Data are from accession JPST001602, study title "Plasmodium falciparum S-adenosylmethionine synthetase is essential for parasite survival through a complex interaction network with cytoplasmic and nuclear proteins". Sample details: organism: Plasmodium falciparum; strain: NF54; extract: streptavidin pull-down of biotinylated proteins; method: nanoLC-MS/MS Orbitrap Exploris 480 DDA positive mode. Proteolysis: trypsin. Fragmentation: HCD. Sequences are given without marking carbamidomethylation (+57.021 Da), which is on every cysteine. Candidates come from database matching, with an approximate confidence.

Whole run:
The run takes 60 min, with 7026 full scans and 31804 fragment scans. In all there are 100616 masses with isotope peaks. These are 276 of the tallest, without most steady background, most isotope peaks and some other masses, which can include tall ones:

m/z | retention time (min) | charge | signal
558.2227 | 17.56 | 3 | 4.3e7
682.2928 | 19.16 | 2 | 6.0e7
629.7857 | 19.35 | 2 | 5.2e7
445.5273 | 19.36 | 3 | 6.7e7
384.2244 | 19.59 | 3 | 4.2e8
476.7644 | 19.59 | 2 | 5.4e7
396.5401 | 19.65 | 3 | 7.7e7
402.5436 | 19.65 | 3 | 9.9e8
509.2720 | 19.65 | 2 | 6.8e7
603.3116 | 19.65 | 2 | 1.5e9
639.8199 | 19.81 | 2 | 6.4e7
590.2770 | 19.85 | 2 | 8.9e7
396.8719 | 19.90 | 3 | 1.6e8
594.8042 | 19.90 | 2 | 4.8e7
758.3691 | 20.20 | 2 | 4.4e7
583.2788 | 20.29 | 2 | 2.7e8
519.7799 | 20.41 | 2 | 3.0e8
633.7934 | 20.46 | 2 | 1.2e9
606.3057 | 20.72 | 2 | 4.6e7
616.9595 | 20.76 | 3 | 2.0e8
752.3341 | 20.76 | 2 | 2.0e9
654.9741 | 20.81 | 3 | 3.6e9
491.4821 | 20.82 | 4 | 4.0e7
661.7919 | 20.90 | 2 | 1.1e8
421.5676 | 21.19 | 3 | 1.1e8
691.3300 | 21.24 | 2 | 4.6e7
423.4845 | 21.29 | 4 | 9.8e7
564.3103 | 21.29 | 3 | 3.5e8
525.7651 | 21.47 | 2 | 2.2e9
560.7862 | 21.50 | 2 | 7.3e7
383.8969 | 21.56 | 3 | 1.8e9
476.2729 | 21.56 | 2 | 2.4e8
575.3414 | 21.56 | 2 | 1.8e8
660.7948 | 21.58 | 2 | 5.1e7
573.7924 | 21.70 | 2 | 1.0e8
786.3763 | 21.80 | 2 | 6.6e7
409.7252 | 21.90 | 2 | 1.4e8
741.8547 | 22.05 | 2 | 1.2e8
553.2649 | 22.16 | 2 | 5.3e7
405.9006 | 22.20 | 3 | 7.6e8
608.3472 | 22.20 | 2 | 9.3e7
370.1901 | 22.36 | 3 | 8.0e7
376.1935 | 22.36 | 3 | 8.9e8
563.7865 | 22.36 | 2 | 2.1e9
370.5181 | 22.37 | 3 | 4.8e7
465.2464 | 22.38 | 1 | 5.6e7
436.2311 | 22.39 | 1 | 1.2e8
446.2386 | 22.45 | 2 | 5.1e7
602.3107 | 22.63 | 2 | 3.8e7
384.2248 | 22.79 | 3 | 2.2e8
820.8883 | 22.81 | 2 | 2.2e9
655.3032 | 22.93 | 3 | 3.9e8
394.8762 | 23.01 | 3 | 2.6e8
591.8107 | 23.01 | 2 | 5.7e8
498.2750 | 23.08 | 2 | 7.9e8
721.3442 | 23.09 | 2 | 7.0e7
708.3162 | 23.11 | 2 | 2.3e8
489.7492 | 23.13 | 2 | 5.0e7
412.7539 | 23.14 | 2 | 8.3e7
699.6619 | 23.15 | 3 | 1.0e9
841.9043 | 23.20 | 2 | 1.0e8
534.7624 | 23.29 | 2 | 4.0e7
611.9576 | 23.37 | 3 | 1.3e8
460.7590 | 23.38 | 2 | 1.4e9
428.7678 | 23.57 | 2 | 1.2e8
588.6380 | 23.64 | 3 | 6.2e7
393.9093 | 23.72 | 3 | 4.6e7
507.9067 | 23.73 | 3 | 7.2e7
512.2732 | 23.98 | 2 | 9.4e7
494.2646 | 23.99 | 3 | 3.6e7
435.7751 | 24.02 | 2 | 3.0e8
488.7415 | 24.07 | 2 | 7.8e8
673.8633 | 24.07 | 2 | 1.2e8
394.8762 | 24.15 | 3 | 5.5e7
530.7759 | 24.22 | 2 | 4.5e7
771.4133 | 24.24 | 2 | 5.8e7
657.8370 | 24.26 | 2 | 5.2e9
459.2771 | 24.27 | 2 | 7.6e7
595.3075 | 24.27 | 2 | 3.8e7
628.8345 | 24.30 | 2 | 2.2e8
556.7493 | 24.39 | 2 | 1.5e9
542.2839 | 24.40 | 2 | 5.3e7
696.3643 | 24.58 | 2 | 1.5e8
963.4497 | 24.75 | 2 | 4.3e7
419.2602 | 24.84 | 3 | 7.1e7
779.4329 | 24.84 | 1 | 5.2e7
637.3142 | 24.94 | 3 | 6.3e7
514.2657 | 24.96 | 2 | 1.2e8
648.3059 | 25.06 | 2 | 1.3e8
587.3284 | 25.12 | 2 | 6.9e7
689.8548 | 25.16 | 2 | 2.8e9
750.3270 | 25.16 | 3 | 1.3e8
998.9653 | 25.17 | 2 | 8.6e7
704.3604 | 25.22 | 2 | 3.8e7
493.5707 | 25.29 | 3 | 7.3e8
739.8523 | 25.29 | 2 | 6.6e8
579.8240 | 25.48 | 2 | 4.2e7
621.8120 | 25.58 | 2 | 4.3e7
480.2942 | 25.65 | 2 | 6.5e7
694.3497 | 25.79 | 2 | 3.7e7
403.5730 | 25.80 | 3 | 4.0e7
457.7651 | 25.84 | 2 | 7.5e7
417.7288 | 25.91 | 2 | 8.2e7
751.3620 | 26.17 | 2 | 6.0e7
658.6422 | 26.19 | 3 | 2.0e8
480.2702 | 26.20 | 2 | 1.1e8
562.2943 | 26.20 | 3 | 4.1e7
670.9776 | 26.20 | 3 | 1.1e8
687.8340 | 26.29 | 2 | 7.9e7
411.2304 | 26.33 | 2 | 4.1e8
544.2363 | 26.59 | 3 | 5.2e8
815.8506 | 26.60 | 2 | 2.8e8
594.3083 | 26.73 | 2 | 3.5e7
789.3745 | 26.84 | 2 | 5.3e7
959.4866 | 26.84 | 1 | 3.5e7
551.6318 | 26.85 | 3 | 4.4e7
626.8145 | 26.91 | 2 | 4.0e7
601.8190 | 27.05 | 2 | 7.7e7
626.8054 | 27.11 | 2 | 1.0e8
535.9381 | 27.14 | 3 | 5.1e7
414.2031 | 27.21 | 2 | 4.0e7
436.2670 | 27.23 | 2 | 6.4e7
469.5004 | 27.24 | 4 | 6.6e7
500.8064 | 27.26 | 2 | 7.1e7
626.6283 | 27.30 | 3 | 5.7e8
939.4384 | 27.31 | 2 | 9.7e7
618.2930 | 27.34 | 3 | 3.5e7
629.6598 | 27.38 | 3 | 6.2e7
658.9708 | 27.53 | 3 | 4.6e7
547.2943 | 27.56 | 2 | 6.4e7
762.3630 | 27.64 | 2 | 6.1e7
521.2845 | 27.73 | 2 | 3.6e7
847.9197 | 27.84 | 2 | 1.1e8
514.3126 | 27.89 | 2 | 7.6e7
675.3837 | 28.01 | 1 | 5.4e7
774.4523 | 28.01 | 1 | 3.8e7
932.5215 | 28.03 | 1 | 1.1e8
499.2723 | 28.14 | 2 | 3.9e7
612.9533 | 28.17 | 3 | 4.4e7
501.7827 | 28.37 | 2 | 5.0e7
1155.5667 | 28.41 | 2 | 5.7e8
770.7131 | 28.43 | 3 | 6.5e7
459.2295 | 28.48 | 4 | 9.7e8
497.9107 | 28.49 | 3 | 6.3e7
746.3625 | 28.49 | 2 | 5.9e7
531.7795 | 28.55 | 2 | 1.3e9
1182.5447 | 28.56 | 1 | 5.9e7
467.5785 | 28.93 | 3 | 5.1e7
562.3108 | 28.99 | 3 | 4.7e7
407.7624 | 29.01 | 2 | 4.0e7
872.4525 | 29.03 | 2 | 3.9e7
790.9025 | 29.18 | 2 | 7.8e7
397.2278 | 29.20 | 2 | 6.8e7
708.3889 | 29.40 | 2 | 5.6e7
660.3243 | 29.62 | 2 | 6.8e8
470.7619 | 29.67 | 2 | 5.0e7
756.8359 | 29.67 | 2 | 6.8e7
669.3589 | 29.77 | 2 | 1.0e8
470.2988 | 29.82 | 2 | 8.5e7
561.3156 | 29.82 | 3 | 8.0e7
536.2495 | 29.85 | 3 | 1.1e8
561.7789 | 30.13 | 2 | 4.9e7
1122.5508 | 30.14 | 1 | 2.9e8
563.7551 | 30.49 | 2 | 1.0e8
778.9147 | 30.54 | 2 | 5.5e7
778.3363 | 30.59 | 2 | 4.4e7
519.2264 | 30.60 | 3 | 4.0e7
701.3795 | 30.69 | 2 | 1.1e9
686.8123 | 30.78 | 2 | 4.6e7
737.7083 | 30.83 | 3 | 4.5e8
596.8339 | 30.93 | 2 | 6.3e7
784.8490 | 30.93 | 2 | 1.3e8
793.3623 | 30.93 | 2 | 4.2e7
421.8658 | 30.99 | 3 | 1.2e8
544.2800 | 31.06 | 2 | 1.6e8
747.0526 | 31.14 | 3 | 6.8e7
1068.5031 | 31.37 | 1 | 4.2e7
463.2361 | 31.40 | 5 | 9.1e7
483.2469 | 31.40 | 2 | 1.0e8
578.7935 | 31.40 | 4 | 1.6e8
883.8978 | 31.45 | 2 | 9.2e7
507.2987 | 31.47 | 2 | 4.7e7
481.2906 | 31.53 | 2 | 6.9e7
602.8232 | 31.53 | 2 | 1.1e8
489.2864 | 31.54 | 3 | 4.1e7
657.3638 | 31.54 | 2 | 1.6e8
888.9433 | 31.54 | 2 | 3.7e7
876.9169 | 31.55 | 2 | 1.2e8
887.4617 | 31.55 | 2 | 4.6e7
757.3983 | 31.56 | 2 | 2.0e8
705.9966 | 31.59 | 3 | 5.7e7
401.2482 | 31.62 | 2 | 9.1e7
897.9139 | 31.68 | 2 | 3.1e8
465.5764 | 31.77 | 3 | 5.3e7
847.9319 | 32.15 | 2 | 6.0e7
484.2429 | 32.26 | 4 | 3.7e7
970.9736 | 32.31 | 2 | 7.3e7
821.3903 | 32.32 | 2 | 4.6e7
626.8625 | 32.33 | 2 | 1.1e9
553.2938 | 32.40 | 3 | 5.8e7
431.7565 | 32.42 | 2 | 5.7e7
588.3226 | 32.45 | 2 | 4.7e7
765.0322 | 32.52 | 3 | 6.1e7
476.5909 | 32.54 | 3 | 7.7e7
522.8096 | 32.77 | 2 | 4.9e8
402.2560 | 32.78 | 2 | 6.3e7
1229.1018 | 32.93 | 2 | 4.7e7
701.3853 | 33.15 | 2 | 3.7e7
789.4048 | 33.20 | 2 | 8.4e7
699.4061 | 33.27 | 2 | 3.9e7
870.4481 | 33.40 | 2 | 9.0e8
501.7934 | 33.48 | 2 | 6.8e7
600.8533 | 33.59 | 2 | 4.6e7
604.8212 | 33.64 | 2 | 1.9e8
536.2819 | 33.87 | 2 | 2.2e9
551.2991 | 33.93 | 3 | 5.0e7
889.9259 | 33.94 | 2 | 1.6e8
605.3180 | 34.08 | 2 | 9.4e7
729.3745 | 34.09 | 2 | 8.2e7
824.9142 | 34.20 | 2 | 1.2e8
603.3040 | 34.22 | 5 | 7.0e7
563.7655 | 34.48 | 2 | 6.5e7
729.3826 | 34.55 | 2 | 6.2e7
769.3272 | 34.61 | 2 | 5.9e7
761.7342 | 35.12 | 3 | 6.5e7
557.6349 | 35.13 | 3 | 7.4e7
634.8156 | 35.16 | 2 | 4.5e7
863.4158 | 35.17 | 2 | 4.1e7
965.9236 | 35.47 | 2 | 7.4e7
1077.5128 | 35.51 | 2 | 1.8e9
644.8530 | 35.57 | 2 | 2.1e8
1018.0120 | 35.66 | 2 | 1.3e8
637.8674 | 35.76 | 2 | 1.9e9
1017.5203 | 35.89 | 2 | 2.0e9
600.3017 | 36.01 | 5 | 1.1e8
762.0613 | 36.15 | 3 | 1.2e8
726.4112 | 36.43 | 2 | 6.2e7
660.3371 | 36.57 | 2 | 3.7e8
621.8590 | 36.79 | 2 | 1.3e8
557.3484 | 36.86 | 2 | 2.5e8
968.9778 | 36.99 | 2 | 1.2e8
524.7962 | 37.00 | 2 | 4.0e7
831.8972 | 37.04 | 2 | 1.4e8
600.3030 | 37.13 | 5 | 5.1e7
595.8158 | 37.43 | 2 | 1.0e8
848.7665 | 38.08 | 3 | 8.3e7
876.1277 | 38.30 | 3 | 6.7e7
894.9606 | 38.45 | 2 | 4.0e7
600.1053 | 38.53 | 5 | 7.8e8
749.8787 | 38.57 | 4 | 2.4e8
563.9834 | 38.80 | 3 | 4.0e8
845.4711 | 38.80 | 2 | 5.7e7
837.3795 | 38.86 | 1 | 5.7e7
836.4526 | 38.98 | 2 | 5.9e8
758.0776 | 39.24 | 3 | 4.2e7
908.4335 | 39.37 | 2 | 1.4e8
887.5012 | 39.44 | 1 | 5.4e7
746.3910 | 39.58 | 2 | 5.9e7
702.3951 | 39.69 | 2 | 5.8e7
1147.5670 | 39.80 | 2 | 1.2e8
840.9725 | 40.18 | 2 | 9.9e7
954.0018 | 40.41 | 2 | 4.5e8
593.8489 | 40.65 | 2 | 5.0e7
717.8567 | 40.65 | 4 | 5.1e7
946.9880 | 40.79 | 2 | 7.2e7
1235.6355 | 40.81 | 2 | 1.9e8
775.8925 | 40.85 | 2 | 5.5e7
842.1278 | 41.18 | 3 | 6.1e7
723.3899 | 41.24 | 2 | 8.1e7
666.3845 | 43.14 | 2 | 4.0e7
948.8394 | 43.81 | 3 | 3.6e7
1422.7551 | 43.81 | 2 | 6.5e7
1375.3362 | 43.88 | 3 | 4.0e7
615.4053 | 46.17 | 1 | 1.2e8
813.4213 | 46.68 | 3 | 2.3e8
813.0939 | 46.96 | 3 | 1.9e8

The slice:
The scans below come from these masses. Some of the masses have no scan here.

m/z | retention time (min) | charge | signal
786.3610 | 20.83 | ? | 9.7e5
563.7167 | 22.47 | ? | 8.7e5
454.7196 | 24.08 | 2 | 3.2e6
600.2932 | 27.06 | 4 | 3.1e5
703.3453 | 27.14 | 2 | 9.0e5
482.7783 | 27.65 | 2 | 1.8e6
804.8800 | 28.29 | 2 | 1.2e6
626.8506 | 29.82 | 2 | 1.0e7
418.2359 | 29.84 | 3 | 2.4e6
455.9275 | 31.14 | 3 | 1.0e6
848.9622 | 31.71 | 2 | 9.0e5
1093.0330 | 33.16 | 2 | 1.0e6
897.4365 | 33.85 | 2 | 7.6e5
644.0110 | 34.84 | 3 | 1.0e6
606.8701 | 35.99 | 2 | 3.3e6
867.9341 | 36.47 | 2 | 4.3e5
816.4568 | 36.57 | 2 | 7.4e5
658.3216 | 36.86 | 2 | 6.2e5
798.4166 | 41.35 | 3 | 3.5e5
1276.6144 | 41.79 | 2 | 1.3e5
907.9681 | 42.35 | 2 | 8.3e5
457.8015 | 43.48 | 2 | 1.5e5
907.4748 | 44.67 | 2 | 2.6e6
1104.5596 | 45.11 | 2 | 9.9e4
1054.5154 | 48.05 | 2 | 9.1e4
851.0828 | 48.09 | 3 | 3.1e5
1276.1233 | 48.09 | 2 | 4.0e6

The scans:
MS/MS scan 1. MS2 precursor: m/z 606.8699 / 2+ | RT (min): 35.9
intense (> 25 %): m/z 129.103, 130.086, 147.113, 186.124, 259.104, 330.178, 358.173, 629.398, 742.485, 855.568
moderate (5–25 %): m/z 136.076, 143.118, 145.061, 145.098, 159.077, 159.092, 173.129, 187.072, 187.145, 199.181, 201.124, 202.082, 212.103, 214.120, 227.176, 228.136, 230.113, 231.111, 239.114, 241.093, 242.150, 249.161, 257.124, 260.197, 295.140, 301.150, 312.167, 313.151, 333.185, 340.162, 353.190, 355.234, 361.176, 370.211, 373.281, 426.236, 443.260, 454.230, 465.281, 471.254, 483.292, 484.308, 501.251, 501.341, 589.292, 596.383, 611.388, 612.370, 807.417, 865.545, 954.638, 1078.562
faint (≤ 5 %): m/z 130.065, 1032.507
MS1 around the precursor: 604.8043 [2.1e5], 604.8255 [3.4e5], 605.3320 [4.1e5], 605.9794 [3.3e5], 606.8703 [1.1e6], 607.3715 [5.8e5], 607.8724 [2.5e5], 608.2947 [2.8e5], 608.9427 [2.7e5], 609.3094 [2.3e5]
First choice: GSNVLIQQLLK
Probability: 99%
Close rivals: nothing close
Ion assignments: [(147.113, "y1"), (260.197, "y2"), (373.281, "y3"), (501.341, "y4"), (629.398, "y5"), (742.485, "y6"), (855.568, "y7"), (954.638, "y8"), (145.061, "b2"), (259.104, "b3"), (358.173, "b4"), (471.254, "b5"), (129.103, "y1-H2O"), (130.086, "y1-NH3"), (484.308, "y4-NH3"), (612.370, "y5-NH3"), (241.093, "b3-H2O"), (340.162, "b4-H2O"), (454.230, "b5-NH3"), (231.111, "a3"), (330.178, "a4"), (443.260, "a5"), (186.124, "internal NV-CO"), (199.181, "internal LI-CO"), (202.082, "internal SN"), (214.120, "internal NV"), (227.176, "internal LI"), (242.150, "internal IQ"), (257.124, "internal QQ"), (301.150, "internal SNV"), (355.234, "internal LIQ"), (370.211, "internal IQQ"), (483.292, "internal LIQQ")]

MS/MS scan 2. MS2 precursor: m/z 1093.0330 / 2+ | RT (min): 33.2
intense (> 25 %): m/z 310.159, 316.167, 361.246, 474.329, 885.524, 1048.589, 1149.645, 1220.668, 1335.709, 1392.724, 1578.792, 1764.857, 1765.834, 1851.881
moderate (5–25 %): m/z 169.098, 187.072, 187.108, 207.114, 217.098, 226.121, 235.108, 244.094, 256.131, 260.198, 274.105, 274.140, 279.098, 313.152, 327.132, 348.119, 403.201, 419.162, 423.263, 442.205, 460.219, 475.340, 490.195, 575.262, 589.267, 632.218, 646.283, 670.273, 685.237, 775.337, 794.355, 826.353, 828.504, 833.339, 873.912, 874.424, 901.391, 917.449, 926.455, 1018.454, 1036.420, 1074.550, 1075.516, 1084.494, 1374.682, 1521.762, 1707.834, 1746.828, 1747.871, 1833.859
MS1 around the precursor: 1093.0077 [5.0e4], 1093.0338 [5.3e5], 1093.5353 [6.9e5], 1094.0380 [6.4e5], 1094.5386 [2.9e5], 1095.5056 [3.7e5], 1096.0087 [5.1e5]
First choice: FSVSGEGEGDATYGK(bio)LTLK
Probability: 90%
Close rivals: nothing close
Ion assignments: [(260.198, "y2"), (361.246, "y3"), (474.329, "y4"), (828.504, "y5"), (885.524, "y6"), (1048.589, "y7"), (1149.645, "y8"), (1220.668, "y9"), (1335.709, "y10"), (1392.724, "y11"), (1521.762, "y12"), (1578.792, "y13"), (1707.834, "y14"), (1764.857, "y15"), (1851.881, "y16"), (926.455, "y16++"), (235.108, "b2"), (1036.420, "b11"), (1746.828, "y15-H2O"), (874.424, "y15-NH3++"), (1833.859, "y16-H2O"), (917.449, "y16-H2O++"), (217.098, "b2-H2O"), (316.167, "b3-H2O"), (403.201, "b4-H2O"), (460.219, "b5-H2O"), (589.267, "b6-H2O"), (646.283, "b7-H2O"), (775.337, "b8-H2O"), (207.114, "a2"), (169.098, "internal SV-H2O"), (187.072, "internal GE"), (187.108, "internal SV"), (244.094, "internal GEG"), (256.131, "internal SVS-H2O"), (274.105, "internal SGE"), (274.140, "internal SVS")]

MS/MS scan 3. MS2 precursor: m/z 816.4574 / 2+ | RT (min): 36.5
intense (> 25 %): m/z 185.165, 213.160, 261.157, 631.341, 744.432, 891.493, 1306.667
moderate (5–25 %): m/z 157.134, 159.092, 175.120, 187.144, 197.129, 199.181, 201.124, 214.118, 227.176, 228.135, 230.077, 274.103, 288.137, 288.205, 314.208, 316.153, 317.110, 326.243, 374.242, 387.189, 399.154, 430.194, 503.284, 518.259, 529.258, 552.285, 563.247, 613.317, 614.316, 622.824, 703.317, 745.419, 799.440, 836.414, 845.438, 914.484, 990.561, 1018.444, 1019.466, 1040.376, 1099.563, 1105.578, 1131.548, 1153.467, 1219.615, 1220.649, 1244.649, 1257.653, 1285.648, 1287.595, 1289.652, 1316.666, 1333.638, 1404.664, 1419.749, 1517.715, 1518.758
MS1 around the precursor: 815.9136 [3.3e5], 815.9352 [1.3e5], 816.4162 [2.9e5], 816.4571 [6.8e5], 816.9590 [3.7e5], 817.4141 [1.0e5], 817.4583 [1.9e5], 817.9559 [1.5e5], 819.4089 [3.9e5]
First choice: VLLSNDVFIQELNK
Probability: 99%
Close rivals: nothing close
Ion assignments: [(261.157, "y2"), (374.242, "y3"), (503.284, "y4"), (631.341, "y5"), (744.432, "y6"), (891.493, "y7"), (990.561, "y8"), (1105.578, "y9"), (1219.615, "y10"), (1306.667, "y11"), (1419.749, "y12"), (213.160, "b2"), (326.243, "b3"), (614.316, "y5-NH3"), (1289.652, "y11-NH3"), (185.165, "a2"), (199.181, "internal LL-CO"), (201.124, "internal LS"), (227.176, "internal LL"), (228.135, "internal LN"), (230.077, "internal ND"), (314.208, "internal LLS"), (317.110, "internal SND"), (430.194, "internal LSND"), (518.259, "internal FIQE")]

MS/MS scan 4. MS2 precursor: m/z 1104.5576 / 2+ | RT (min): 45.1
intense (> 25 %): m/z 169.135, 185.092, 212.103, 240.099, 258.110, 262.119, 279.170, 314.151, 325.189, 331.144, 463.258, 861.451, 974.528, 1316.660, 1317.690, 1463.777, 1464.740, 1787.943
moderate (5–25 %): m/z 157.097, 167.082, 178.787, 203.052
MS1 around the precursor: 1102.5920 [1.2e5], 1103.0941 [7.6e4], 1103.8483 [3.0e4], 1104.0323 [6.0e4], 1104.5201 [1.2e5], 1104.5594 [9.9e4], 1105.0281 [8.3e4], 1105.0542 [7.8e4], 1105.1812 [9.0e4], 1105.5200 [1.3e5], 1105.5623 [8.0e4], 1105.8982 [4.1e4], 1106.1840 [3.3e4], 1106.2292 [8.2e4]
First choice: EQYPNLFDNIIMNQDILK
Probability: 90%
Close rivals: nothing close
Ion assignments: [(861.451, "y7"), (974.528, "y8"), (1463.777, "y12"), (1787.943, "y15"), (258.110, "b2"), (240.099, "b2-H2O"), (325.189, "internal PNL")]

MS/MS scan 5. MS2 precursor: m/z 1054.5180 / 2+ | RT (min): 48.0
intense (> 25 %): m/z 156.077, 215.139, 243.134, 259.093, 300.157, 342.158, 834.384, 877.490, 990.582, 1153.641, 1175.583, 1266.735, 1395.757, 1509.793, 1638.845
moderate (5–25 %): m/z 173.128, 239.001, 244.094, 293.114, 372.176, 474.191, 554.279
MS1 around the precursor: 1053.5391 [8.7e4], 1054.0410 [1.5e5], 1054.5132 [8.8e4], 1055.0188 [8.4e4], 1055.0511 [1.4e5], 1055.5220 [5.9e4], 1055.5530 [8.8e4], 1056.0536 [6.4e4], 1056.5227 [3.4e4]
First choice: ELLGEYEVDILTEYVWH
Probability: 90%
Close rivals: nothing close
Ion assignments: [(156.077, "y1"), (342.158, "y2"), (1175.583, "y9"), (243.134, "b2"), (834.384, "b7"), (215.139, "a2"), (300.157, "internal LGE")]

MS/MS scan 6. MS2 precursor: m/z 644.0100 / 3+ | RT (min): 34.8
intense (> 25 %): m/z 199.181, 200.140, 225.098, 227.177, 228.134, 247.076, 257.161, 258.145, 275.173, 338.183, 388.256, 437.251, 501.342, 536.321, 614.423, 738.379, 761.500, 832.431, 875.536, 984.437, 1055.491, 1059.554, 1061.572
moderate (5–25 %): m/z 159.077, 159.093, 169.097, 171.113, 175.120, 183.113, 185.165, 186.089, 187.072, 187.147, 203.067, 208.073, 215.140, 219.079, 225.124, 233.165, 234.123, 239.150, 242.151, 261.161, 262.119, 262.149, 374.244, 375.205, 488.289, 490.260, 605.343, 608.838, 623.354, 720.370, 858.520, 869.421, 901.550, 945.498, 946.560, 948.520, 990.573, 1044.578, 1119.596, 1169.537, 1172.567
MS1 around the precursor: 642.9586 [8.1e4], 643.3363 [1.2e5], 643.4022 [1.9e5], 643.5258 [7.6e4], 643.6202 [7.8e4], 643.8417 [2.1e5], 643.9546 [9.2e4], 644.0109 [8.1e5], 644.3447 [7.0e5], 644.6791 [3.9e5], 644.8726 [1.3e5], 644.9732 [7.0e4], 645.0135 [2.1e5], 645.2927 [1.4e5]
First choice: SHIVVSDMDANFIILQK
Probability: 99%
Close rivals: nothing close
Ion assignments: [(275.173, "y2"), (388.256, "y3"), (501.342, "y4"), (614.423, "y5"), (761.500, "y6"), (875.536, "y7"), (225.098, "b2"), (338.183, "b3"), (437.251, "b4"), (536.321, "b5"), (623.354, "b6"), (738.379, "b7"), (869.421, "b8"), (984.437, "b9"), (1055.491, "b10"), (1169.537, "b11"), (257.161, "y2-H2O"), (258.145, "y2-NH3"), (858.520, "y7-NH3"), (1044.578, "y9-NH3"), (605.343, "b6-H2O"), (720.370, "b7-H2O"), (159.077, "internal DA-CO"), (186.089, "internal AN"), (187.072, "internal DA"), (199.181, "internal II-CO"), (203.067, "internal SD"), (219.079, "internal DM-CO"), (227.177, "internal II"), (233.165, "internal FI-CO"), (234.123, "internal NF-CO"), (242.151, "internal LQ"), (247.076, "internal DM"), (261.161, "internal FI"), (262.119, "internal NF"), (374.244, "internal FII"), (375.205, "internal NFI"), (488.289, "internal NFII")]

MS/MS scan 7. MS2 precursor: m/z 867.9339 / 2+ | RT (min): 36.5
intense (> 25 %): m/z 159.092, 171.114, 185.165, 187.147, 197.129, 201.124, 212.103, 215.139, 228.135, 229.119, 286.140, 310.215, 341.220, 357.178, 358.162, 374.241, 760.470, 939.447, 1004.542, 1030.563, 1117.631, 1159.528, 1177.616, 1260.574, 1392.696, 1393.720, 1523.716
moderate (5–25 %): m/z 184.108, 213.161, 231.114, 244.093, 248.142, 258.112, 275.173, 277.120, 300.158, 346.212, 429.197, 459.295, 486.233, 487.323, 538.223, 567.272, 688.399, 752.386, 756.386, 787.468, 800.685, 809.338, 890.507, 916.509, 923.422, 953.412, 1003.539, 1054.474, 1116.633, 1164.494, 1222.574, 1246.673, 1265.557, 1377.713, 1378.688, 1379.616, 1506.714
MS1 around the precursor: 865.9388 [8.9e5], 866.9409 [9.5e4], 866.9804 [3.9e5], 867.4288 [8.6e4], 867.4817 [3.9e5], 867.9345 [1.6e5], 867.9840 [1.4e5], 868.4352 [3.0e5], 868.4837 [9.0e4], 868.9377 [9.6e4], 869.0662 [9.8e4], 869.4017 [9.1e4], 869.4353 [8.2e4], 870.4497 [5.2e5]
First choice: DIEAEFNEVTQLAQK
Probability: 99%
Close rivals: nothing close
Ion assignments: [(275.173, "y2"), (346.212, "y3"), (459.295, "y4"), (688.399, "y6"), (787.468, "y7"), (916.509, "y8"), (1030.563, "y9"), (1177.616, "y10"), (1377.713, "y12"), (1506.714, "y13"), (229.119, "b2"), (358.162, "b3"), (429.197, "b4"), (201.124, "a2")]

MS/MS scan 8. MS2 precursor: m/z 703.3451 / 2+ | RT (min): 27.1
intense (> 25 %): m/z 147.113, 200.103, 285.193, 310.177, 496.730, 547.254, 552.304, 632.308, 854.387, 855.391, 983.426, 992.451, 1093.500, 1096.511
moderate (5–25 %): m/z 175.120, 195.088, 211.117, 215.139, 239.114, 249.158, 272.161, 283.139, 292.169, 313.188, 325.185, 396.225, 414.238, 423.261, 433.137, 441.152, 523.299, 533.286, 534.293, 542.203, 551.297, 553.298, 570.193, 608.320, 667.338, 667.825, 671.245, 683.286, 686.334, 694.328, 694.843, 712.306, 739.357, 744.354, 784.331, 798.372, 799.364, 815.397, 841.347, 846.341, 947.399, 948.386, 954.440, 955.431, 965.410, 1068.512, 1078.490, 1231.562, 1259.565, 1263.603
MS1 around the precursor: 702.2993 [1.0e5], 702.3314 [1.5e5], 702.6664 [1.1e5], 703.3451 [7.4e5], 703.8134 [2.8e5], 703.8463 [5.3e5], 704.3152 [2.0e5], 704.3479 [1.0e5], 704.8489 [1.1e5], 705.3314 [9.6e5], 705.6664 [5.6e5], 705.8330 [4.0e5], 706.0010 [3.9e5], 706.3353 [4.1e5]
First choice: AAGITHGMDELYK
Probability: 99%
Close rivals: nothing close
Ion assignments: [(147.113, "y1"), (310.177, "y2"), (423.261, "y3"), (552.304, "y4"), (798.372, "y6"), (855.391, "y7"), (992.451, "y8"), (496.730, "y8++"), (1093.500, "y9"), (547.254, "y9++"), (1263.603, "y11"), (632.308, "y11++"), (667.825, "y12++"), (200.103, "b3"), (313.188, "b4"), (414.238, "b5"), (551.297, "b6"), (608.320, "b7"), (739.357, "b8"), (854.387, "b9"), (983.426, "b10"), (1096.511, "b11"), (1259.565, "b12"), (292.169, "y2-H2O"), (534.293, "y4-H2O"), (396.225, "b5-H2O"), (533.286, "b6-H2O"), (965.410, "b10-H2O"), (285.193, "a4"), (523.299, "a6"), (955.431, "a10"), (1068.512, "a11"), (195.088, "internal HG"), (211.117, "internal TH-CO"), (215.139, "internal IT"), (239.114, "internal TH"), (272.161, "internal GIT"), (433.137, "internal GMDE")]

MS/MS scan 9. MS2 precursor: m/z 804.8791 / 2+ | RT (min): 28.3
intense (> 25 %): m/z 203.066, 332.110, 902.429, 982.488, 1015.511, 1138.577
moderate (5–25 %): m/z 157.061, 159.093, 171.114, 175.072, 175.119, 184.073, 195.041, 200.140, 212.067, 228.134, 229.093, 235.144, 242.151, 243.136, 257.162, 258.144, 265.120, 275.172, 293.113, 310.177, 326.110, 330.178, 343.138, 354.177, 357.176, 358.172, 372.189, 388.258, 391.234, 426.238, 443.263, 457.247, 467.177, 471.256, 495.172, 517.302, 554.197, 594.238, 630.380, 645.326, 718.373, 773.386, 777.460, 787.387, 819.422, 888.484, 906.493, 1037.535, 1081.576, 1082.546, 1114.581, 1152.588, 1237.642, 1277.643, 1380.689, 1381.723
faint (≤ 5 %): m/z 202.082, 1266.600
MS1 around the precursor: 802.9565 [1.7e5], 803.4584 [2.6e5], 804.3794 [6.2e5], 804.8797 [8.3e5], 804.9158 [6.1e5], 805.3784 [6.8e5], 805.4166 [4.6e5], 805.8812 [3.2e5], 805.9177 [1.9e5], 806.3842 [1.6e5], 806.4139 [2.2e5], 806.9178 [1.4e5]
First choice: SDEYVIEQSTFYK
Probability: 99%
Close rivals: nothing close
Ion assignments: [(310.177, "y2"), (457.247, "y3"), (645.326, "y5"), (773.386, "y6"), (902.429, "y7"), (1015.511, "y8"), (1114.581, "y9"), (1277.643, "y10"), (203.066, "b2"), (332.110, "b3"), (495.172, "b4"), (594.238, "b5"), (175.072, "a2"), (467.177, "a4")]

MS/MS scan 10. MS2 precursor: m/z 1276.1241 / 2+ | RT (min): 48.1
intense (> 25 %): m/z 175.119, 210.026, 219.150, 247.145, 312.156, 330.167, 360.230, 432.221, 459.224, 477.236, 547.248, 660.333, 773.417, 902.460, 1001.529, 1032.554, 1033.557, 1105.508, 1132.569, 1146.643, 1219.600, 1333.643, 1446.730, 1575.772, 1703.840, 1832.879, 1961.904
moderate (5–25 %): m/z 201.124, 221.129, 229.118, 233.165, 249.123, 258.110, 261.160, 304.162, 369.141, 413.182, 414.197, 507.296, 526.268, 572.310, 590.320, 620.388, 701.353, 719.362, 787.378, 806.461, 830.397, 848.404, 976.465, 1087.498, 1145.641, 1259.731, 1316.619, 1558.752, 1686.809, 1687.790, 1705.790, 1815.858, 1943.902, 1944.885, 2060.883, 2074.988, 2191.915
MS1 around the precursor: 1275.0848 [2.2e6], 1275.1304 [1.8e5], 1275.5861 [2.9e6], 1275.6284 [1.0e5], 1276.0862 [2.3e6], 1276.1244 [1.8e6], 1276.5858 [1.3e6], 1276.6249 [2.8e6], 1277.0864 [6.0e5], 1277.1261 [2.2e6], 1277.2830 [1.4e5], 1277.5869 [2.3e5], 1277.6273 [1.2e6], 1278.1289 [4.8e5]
First choice: DLTFIEEQEINSMVELIDQER
Probability: 99%
Close rivals: nothing close
Ion assignments: [(175.119, "y1"), (304.162, "y2"), (432.221, "y3"), (547.248, "y4"), (660.333, "y5"), (773.417, "y6"), (902.460, "y7"), (1001.529, "y8"), (1132.569, "y9"), (1219.600, "y10"), (1333.643, "y11"), (1446.730, "y12"), (1575.772, "y13"), (1703.840, "y14"), (1832.879, "y15"), (1961.904, "y16"), (2074.988, "y17"), (229.118, "b2"), (330.167, "b3"), (477.236, "b4"), (590.320, "b5"), (719.362, "b6"), (848.404, "b7"), (976.465, "b8"), (1105.508, "b9"), (1316.619, "y11-NH3"), (1558.752, "y13-NH3"), (1686.809, "y14-NH3"), (1815.858, "y15-NH3"), (1943.902, "y16-H2O"), (1944.885, "y16-NH3"), (312.156, "b3-H2O"), (459.224, "b4-H2O"), (572.310, "b5-H2O"), (701.353, "b6-H2O"), (830.397, "b7-H2O"), (1087.498, "b9-H2O"), (201.124, "a2"), (221.129, "internal TF-CO"), (233.165, "internal FI-CO"), (249.123, "internal TF"), (258.110, "internal EQ"), (261.160, "internal FI")]

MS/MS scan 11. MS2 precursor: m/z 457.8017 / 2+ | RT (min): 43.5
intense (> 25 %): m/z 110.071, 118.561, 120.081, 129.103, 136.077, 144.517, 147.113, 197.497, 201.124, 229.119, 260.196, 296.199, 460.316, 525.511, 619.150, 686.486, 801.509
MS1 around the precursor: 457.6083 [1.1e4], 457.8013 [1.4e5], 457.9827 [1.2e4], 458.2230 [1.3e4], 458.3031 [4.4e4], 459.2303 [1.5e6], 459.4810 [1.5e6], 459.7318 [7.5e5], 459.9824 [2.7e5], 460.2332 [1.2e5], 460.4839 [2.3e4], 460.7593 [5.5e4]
First choice: IDLLSLLK
Probability: 98%
Close rivals: nothing close
Ion assignments: [(147.113, "y1"), (260.196, "y2"), (460.316, "y4"), (686.486, "y6"), (801.509, "y7"), (229.119, "b2"), (129.103, "y1-H2O"), (201.124, "a2")]

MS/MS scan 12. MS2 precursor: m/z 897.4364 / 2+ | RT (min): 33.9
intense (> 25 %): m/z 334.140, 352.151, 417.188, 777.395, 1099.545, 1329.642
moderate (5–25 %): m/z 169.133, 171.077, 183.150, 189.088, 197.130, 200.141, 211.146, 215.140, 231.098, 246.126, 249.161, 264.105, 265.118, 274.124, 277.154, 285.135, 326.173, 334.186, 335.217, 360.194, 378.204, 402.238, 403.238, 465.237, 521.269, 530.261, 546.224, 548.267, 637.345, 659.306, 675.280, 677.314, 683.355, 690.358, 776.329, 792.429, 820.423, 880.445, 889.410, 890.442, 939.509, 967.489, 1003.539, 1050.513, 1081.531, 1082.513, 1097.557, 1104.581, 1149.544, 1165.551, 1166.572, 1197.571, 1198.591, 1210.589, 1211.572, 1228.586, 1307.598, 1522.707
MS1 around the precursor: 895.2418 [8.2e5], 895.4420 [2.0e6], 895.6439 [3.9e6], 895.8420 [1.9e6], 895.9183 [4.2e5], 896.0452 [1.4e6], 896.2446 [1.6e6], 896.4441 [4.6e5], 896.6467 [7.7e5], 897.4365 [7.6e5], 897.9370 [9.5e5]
First choice: STYLTEPILTEEHFN
Probability: 99%
Close rivals: nothing close
Ion assignments: [(417.188, "y3"), (546.224, "y4"), (675.280, "y5"), (776.329, "y6"), (889.410, "y7"), (1099.545, "y9"), (1228.586, "y10"), (1329.642, "y11"), (189.088, "b2"), (352.151, "b3"), (465.237, "b4"), (1081.531, "y9-H2O"), (1082.513, "y9-NH3"), (1210.589, "y10-H2O"), (1211.572, "y10-NH3"), (171.077, "b2-H2O"), (334.140, "b3-H2O"), (548.267, "b5-H2O"), (677.314, "b6-H2O"), (183.150, "internal PI-CO"), (197.130, "internal LT-H2O"), (211.146, "internal PI"), (215.140, "internal LT"), (231.098, "internal TE"), (249.161, "internal YL-CO"), (265.118, "internal TY"), (277.154, "internal YL"), (285.135, "internal HF"), (360.194, "internal TYL-H2O"), (378.204, "internal TYL")]

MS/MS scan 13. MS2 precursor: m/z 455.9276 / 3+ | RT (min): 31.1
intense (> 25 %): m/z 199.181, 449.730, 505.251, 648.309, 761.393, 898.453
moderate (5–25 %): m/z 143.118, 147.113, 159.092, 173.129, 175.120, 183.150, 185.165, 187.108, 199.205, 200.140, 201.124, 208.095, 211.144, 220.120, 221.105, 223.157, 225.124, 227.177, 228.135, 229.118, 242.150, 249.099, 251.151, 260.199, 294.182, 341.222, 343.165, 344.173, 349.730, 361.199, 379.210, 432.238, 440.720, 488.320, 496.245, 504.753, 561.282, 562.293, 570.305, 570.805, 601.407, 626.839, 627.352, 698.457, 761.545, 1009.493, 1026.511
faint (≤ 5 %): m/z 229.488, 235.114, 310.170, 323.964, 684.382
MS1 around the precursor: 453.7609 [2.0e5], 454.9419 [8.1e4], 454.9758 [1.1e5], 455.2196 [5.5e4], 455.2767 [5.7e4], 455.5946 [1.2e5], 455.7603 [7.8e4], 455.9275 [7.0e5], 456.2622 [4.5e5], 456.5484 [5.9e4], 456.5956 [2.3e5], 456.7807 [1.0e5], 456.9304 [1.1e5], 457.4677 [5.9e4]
First choice: LILQHLSEAWR
Probability: 99%
Close rivals: nothing close
Ion assignments: [(175.120, "y1"), (361.199, "y2"), (432.238, "y3"), (561.282, "y4"), (648.309, "y5"), (761.393, "y6"), (898.453, "y7"), (449.730, "y7++"), (1026.511, "y8"), (570.305, "y9++"), (626.839, "y10++"), (227.177, "b2"), (344.173, "y2-NH3"), (440.720, "y7-H2O++"), (1009.493, "y8-NH3"), (504.753, "y8-H2O++"), (505.251, "y8-NH3++"), (294.182, "b5-H2O++"), (199.181, "a2"), (173.129, "internal LS-CO"), (201.124, "internal LS"), (223.157, "internal HL-CO"), (242.150, "internal LQ"), (251.151, "internal HL"), (379.210, "internal LQH"), (159.092, "Imm-W"), (570.805, "y9++ M+1")]

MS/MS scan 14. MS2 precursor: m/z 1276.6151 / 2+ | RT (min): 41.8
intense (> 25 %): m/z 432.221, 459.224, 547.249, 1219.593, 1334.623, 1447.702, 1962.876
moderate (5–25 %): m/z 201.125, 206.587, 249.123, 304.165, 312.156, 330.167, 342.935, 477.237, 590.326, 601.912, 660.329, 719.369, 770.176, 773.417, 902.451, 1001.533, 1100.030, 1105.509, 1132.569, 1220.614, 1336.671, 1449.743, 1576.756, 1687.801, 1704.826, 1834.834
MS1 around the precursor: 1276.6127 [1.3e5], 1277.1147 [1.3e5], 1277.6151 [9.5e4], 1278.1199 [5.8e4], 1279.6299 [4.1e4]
Relative to scan 10, the neutral mass is about 0.98 Da heavier. Recurring here: scan 10's y3, y4, y5, y6, y7, y8, y9 and y10. Moved by the same mass: scan 10's y11 to 1334.623, y12 to 1447.702, y13 to 1576.756, y14 to 1704.826, y16 to 1962.876.
First choice: DLTFIEEQEIN(deam)SMVELIDQER
Probability: 99%
Close rivals: nothing close
Ion assignments: [(304.165, "y2"), (432.221, "y3"), (547.249, "y4"), (660.329, "y5"), (773.417, "y6"), (902.451, "y7"), (1001.533, "y8"), (1132.569, "y9"), (1219.593, "y10"), (1334.623, "y11"), (1447.702, "y12"), (1576.756, "y13"), (1704.826, "y14"), (1962.876, "y16"), (330.167, "b3"), (477.237, "b4"), (590.326, "b5"), (719.369, "b6"), (1105.509, "b9"), (1687.801, "y14-NH3"), (312.156, "b3-H2O"), (459.224, "b4-H2O"), (201.125, "a2"), (249.123, "internal TF")]

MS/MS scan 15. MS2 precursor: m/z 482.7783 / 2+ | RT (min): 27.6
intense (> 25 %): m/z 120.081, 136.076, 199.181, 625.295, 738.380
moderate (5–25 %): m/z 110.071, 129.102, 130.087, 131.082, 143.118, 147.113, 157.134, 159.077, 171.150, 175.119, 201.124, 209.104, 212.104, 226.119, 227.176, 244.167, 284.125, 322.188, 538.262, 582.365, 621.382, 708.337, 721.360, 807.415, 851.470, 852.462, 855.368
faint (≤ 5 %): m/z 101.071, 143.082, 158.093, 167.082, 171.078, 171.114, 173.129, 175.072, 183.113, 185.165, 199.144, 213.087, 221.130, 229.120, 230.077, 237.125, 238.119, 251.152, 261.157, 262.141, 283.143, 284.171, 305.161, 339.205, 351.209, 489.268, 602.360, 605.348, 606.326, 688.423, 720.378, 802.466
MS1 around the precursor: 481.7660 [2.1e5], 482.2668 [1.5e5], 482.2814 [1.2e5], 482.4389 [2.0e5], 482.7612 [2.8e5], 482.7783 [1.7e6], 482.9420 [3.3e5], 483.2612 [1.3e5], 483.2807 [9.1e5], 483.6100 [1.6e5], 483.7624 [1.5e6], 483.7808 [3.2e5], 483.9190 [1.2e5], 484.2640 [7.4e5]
First choice: IILSSEFR
Probability: 99%
Close rivals: nothing close
Ion assignments: [(175.119, "y1"), (322.188, "y2"), (538.262, "y4"), (625.295, "y5"), (738.380, "y6"), (851.470, "y7"), (227.176, "b2"), (158.093, "y1-NH3"), (305.161, "y2-NH3"), (721.360, "y6-NH3"), (199.181, "a2"), (173.129, "internal LS-CO"), (175.072, "internal SS"), (183.113, "internal LS-H2O"), (201.124, "internal LS"), (120.081, "Imm-F")]

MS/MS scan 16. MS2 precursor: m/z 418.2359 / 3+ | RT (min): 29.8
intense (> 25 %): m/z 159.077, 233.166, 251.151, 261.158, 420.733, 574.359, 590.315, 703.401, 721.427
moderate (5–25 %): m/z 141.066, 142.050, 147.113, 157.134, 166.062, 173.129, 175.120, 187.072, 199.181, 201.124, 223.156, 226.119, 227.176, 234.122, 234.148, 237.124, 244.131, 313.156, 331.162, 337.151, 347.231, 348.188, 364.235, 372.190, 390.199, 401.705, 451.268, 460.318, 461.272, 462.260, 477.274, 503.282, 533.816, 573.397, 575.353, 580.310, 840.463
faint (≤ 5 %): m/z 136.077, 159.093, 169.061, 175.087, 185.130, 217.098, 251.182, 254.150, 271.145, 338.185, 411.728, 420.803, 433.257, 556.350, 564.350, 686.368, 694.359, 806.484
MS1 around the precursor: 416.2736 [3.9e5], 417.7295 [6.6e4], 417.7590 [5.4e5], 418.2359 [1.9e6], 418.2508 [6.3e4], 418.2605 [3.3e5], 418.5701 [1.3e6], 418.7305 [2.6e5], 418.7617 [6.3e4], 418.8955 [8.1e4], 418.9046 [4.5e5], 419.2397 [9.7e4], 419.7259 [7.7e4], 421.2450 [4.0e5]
First choice: DAILHLSLENK
Probability: 99%
Close rivals: nothing close
Ion assignments: [(147.113, "y1"), (261.158, "y2"), (390.199, "y3"), (503.282, "y4"), (590.315, "y5"), (703.401, "y6"), (840.463, "y7"), (420.733, "y7++"), (477.274, "y8++"), (533.816, "y9++"), (187.072, "b2"), (244.131, "y2-NH3"), (372.190, "y3-H2O"), (686.368, "y6-NH3"), (411.728, "y7-H2O++"), (169.061, "b2-H2O"), (159.077, "a2"), (157.134, "internal AI-CO"), (173.129, "internal LS-CO"), (185.130, "internal AI"), (199.181, "internal IL-CO"), (201.124, "internal LS"), (223.156, "internal LH-CO"), (227.176, "internal IL"), (251.151, "internal LH"), (338.185, "internal HLS"), (364.235, "internal ILH"), (451.268, "internal LHLS")]

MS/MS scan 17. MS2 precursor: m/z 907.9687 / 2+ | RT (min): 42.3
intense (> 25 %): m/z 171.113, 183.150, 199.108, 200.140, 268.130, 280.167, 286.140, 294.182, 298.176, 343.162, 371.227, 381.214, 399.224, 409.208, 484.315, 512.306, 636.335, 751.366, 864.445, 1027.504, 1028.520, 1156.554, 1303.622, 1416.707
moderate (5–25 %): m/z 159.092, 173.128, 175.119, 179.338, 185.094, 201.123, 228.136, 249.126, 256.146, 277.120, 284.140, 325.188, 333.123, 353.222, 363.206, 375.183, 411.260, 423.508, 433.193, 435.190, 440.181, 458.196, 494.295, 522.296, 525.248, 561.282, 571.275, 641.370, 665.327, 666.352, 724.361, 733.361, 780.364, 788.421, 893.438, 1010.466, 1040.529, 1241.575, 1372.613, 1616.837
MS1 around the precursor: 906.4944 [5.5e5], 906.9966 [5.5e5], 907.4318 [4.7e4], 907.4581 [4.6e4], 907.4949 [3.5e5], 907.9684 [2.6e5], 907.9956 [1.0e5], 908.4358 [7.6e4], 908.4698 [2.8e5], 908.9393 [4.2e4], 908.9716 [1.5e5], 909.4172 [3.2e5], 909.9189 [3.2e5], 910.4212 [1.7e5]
First choice: TPSLIFEYIN(deam)NIDFK
Probability: 95%
Close rivals: nothing close
Ion assignments: [(294.182, "y2"), (409.208, "y3"), (522.296, "y4"), (636.335, "y5"), (751.366, "y6"), (864.445, "y7"), (1027.504, "y8"), (1156.554, "y9"), (1303.622, "y10"), (1416.707, "y11"), (1616.837, "y13"), (199.108, "b2"), (286.140, "b3"), (399.224, "b4"), (512.306, "b5"), (788.421, "b7"), (268.130, "b3-H2O"), (381.214, "b4-H2O"), (494.295, "b5-H2O"), (641.370, "b6-H2O"), (171.113, "a2"), (371.227, "a4"), (484.315, "a5"), (173.128, "internal SL-CO"), (185.094, "internal PS"), (200.140, "internal NI-CO"), (201.123, "internal SL"), (228.136, "internal NI"), (249.126, "internal FE-CO"), (277.120, "internal FE"), (280.167, "internal PSL-H2O"), (298.176, "internal PSL"), (343.162, "internal IN(deam)N"), (411.260, "internal PSLI"), (440.181, "internal FEY")]

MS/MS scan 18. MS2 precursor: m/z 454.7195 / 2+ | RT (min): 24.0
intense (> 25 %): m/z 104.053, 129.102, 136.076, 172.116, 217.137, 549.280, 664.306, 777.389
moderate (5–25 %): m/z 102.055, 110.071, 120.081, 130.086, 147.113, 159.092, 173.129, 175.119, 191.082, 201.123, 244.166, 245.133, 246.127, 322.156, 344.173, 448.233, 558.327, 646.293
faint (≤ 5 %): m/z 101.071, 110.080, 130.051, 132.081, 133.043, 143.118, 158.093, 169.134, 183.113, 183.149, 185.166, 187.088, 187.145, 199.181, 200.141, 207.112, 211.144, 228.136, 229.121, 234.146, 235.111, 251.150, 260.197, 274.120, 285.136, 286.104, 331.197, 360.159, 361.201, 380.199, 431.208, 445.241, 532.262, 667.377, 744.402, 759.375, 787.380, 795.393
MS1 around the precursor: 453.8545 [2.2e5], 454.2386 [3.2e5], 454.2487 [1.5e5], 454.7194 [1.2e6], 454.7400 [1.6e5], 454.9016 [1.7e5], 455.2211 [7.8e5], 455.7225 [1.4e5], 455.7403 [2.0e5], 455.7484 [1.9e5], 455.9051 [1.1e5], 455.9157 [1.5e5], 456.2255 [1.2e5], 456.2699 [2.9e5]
First choice: MLDTSWR
Probability: 99%
Close rivals: nothing close
Ion assignments: [(175.119, "y1"), (361.201, "y2"), (448.233, "y3"), (549.280, "y4"), (664.306, "y5"), (777.389, "y6"), (245.133, "b2"), (360.159, "b3"), (158.093, "y1-NH3"), (344.173, "y2-NH3"), (431.208, "y3-NH3"), (646.293, "y5-H2O"), (759.375, "y6-H2O"), (380.199, "y6-H2O++"), (217.137, "a2"), (201.123, "internal LD-CO"), (229.121, "internal LD"), (246.127, "internal SW-CO"), (274.120, "internal SW"), (104.053, "Imm-M"), (159.092, "Imm-W")]

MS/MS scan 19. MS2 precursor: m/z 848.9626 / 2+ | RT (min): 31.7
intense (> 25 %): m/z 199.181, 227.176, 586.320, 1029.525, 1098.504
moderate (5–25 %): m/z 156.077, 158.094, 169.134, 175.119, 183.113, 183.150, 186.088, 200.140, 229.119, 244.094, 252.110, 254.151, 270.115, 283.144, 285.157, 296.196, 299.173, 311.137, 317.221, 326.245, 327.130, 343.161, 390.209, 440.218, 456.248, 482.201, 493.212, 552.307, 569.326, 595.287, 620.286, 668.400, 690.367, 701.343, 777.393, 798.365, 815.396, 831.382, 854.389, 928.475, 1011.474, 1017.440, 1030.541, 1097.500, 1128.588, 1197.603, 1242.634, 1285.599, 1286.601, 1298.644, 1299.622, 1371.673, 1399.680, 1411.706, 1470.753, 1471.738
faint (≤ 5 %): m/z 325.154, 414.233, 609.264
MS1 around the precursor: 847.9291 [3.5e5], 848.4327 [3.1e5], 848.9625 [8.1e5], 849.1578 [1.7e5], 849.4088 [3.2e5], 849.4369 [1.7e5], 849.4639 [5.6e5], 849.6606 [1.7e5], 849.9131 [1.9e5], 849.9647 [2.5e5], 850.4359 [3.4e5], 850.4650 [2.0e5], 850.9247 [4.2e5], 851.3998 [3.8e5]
First choice: LIVENVTLNDPGDGLK
Probability: 99%
Close rivals: nothing close
Ion assignments: [(317.221, "y3"), (586.320, "y6"), (701.343, "y7"), (815.396, "y8"), (928.475, "y9"), (1029.525, "y10"), (1128.588, "y11"), (1242.634, "y12"), (1371.673, "y13"), (1470.753, "y14"), (227.176, "b2"), (326.245, "b3"), (569.326, "b5"), (668.400, "b6"), (414.233, "y4-H2O"), (798.365, "y8-NH3"), (552.307, "b5-NH3"), (199.181, "a2"), (229.119, "internal VE"), (244.094, "internal EN"), (325.154, "internal VEN-H2O"), (327.130, "internal NDP"), (343.161, "internal VEN"), (440.218, "internal LNDP"), (456.248, "internal IVEN")]

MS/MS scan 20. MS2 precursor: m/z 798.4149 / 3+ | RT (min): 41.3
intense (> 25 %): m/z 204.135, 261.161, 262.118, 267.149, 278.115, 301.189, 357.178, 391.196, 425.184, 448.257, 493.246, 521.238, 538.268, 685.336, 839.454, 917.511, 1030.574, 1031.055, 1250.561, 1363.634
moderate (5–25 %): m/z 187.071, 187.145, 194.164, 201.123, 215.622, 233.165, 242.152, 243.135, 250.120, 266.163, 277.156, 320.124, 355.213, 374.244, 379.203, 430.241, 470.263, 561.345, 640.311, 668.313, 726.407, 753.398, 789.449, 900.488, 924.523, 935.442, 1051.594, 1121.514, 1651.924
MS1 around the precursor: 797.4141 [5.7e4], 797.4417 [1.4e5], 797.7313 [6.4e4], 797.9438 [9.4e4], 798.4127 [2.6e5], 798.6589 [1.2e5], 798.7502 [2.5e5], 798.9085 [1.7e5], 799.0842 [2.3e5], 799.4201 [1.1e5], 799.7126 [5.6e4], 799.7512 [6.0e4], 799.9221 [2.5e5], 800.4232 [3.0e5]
First choice: KFESSINEEGELIQDIIFPGK
Probability: 99%
Close rivals: nothing close
Ion assignments: [(204.135, "y2"), (301.189, "y3"), (448.257, "y4"), (561.345, "y5"), (789.449, "y7"), (917.511, "y8"), (935.442, "b8"), (1121.514, "b10"), (1250.561, "b11"), (1363.634, "b12"), (900.488, "y8-NH3"), (357.178, "internal INE"), (374.244, "internal IIF"), (470.263, "internal LIQD")]

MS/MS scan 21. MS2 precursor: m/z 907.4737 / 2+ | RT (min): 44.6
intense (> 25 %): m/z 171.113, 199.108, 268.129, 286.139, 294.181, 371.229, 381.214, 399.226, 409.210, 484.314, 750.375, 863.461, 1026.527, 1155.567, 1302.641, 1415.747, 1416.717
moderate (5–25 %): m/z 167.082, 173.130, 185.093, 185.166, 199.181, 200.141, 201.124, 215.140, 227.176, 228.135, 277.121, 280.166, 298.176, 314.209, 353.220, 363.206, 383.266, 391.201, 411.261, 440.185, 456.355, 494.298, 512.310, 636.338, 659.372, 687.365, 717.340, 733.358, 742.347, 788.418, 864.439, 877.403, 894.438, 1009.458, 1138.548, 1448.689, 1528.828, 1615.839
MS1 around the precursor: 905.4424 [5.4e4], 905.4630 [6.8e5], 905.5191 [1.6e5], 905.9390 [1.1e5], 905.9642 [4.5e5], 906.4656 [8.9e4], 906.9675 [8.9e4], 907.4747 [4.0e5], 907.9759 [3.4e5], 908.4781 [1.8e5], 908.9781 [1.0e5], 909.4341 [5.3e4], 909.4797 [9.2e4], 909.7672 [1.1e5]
Relative to scan 17, this peptide measures about 0.99 Da lighter. Shared peaks include that scan's b2, b3, b4, b5, b7, y2, y3 and y5. Shifted by that mass: that scan's y6 to 750.375, y7 to 863.461, y8 to 1026.527, y9 to 1155.567, y10 to 1302.641.
First choice: TPSLIFEYINNIDFK
Probability: 99%
Close rivals: nothing close
Ion assignments: [(294.181, "y2"), (409.210, "y3"), (636.338, "y5"), (750.375, "y6"), (863.461, "y7"), (1026.527, "y8"), (1155.567, "y9"), (1302.641, "y10"), (1415.747, "y11"), (1528.828, "y12"), (1615.839, "y13"), (199.108, "b2"), (286.139, "b3"), (399.226, "b4"), (512.310, "b5"), (659.372, "b6"), (788.418, "b7"), (391.201, "y3-H2O"), (733.358, "y6-NH3"), (1138.548, "y9-NH3"), (268.129, "b3-H2O"), (381.214, "b4-H2O"), (494.298, "b5-H2O"), (171.113, "a2"), (371.229, "a4"), (484.314, "a5"), (167.082, "internal PS-H2O"), (173.130, "internal SL-CO"), (185.093, "internal PS"), (199.181, "internal LI-CO"), (200.141, "internal IN-CO"), (201.124, "internal SL"), (227.176, "internal LI"), (228.135, "internal IN"), (277.121, "internal FE"), (280.166, "internal PSL-H2O"), (298.176, "internal PSL"), (314.209, "internal SLI"), (411.261, "internal PSLI"), (440.185, "internal FEY")]

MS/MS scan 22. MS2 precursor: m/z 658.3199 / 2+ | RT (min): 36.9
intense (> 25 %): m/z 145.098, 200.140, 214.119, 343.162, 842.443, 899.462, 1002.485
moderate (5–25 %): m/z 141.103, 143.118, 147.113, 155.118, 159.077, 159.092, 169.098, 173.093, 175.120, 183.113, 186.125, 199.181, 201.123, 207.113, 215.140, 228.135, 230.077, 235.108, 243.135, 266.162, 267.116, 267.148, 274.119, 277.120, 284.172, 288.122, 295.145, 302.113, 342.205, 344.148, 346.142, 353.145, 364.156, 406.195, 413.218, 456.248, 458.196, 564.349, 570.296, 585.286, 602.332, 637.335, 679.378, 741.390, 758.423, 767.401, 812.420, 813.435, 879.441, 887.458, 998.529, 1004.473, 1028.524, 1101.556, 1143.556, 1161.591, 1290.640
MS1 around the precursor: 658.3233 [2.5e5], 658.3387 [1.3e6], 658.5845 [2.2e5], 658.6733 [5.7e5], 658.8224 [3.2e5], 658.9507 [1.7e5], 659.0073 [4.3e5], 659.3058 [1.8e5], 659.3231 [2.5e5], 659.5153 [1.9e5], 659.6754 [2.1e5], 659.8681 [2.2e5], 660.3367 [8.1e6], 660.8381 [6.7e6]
First choice: TADWYDILYR
Probability: 99%
Close rivals: nothing close
Ion assignments: [(175.120, "y1"), (564.349, "y4"), (679.378, "y5"), (842.443, "y6"), (1028.524, "y7"), (1143.556, "y8"), (173.093, "b2"), (288.122, "b3"), (413.218, "y6-NH3++"), (145.098, "a2"), (159.092, "Imm-W")]

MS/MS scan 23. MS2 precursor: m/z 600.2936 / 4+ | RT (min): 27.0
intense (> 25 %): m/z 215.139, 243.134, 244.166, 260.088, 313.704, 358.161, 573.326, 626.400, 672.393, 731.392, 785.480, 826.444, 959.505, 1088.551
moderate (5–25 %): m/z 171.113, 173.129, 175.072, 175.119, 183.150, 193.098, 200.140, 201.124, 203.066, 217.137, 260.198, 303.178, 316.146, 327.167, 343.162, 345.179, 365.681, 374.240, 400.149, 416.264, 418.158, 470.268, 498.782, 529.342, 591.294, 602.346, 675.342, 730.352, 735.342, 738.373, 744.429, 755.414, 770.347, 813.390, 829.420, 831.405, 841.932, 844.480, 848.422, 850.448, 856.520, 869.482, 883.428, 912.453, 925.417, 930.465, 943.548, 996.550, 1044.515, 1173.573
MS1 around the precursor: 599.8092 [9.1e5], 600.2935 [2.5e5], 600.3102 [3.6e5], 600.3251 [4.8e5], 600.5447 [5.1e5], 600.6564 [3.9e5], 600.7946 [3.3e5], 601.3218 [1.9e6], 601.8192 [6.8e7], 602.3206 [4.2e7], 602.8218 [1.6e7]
First choice: TPDHAVNIIGYGNYINDEHQK
Probability: 90%
Close rivals: nothing close
Ion assignments: [(770.347, "y6"), (883.428, "y7"), (735.342, "b7"), (848.422, "b8"), (591.294, "b11++"), (930.465, "y16-NH3++"), (831.405, "b8-NH3"), (171.113, "a2")]
Apparently also in the isolation window: VPFRDDVTNEPLIQR, charge 3, m/z 600.32; its peaks: y1 175.119, y2 303.178, y3 416.264, y4 529.342, y5 626.400, b6 730.352, b7 829.420, y7 869.482, b9 1044.515

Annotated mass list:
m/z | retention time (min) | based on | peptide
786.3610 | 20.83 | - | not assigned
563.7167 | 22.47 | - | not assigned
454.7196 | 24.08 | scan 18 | MLDTSWR
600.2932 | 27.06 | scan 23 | TPDHAVNIIGYGNYINDEHQK
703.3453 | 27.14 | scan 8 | AAGITHGMDELYK
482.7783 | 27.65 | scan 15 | IILSSEFR
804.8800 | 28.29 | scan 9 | SDEYVIEQSTFYK
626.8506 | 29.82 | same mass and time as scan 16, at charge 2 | DAILHLSLENK
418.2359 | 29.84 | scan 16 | DAILHLSLENK
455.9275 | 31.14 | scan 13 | LILQHLSEAWR
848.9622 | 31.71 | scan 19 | LIVENVTLNDPGDGLK
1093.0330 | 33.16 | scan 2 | FSVSGEGEGDATYGK(bio)LTLK
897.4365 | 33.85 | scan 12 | STYLTEPILTEEHFN
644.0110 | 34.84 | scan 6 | SHIVVSDMDANFIILQK
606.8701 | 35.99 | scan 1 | GSNVLIQQLLK
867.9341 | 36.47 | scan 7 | DIEAEFNEVTQLAQK
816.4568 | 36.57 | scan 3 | VLLSNDVFIQELNK
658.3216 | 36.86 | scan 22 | TADWYDILYR
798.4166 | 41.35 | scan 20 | KFESSINEEGELIQDIIFPGK
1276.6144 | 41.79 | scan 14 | DLTFIEEQEIN(deam)SMVELIDQER
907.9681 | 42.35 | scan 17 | TPSLIFEYIN(deam)NIDFK
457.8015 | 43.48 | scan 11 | IDLLSLLK
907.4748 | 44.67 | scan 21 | TPSLIFEYINNIDFK
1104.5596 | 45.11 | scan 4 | EQYPNLFDNIIMNQDILK
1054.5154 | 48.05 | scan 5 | ELLGEYEVDILTEYVWH
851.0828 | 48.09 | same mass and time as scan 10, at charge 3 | DLTFIEEQEINSMVELIDQER
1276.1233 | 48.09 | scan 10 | DLTFIEEQEINSMVELIDQER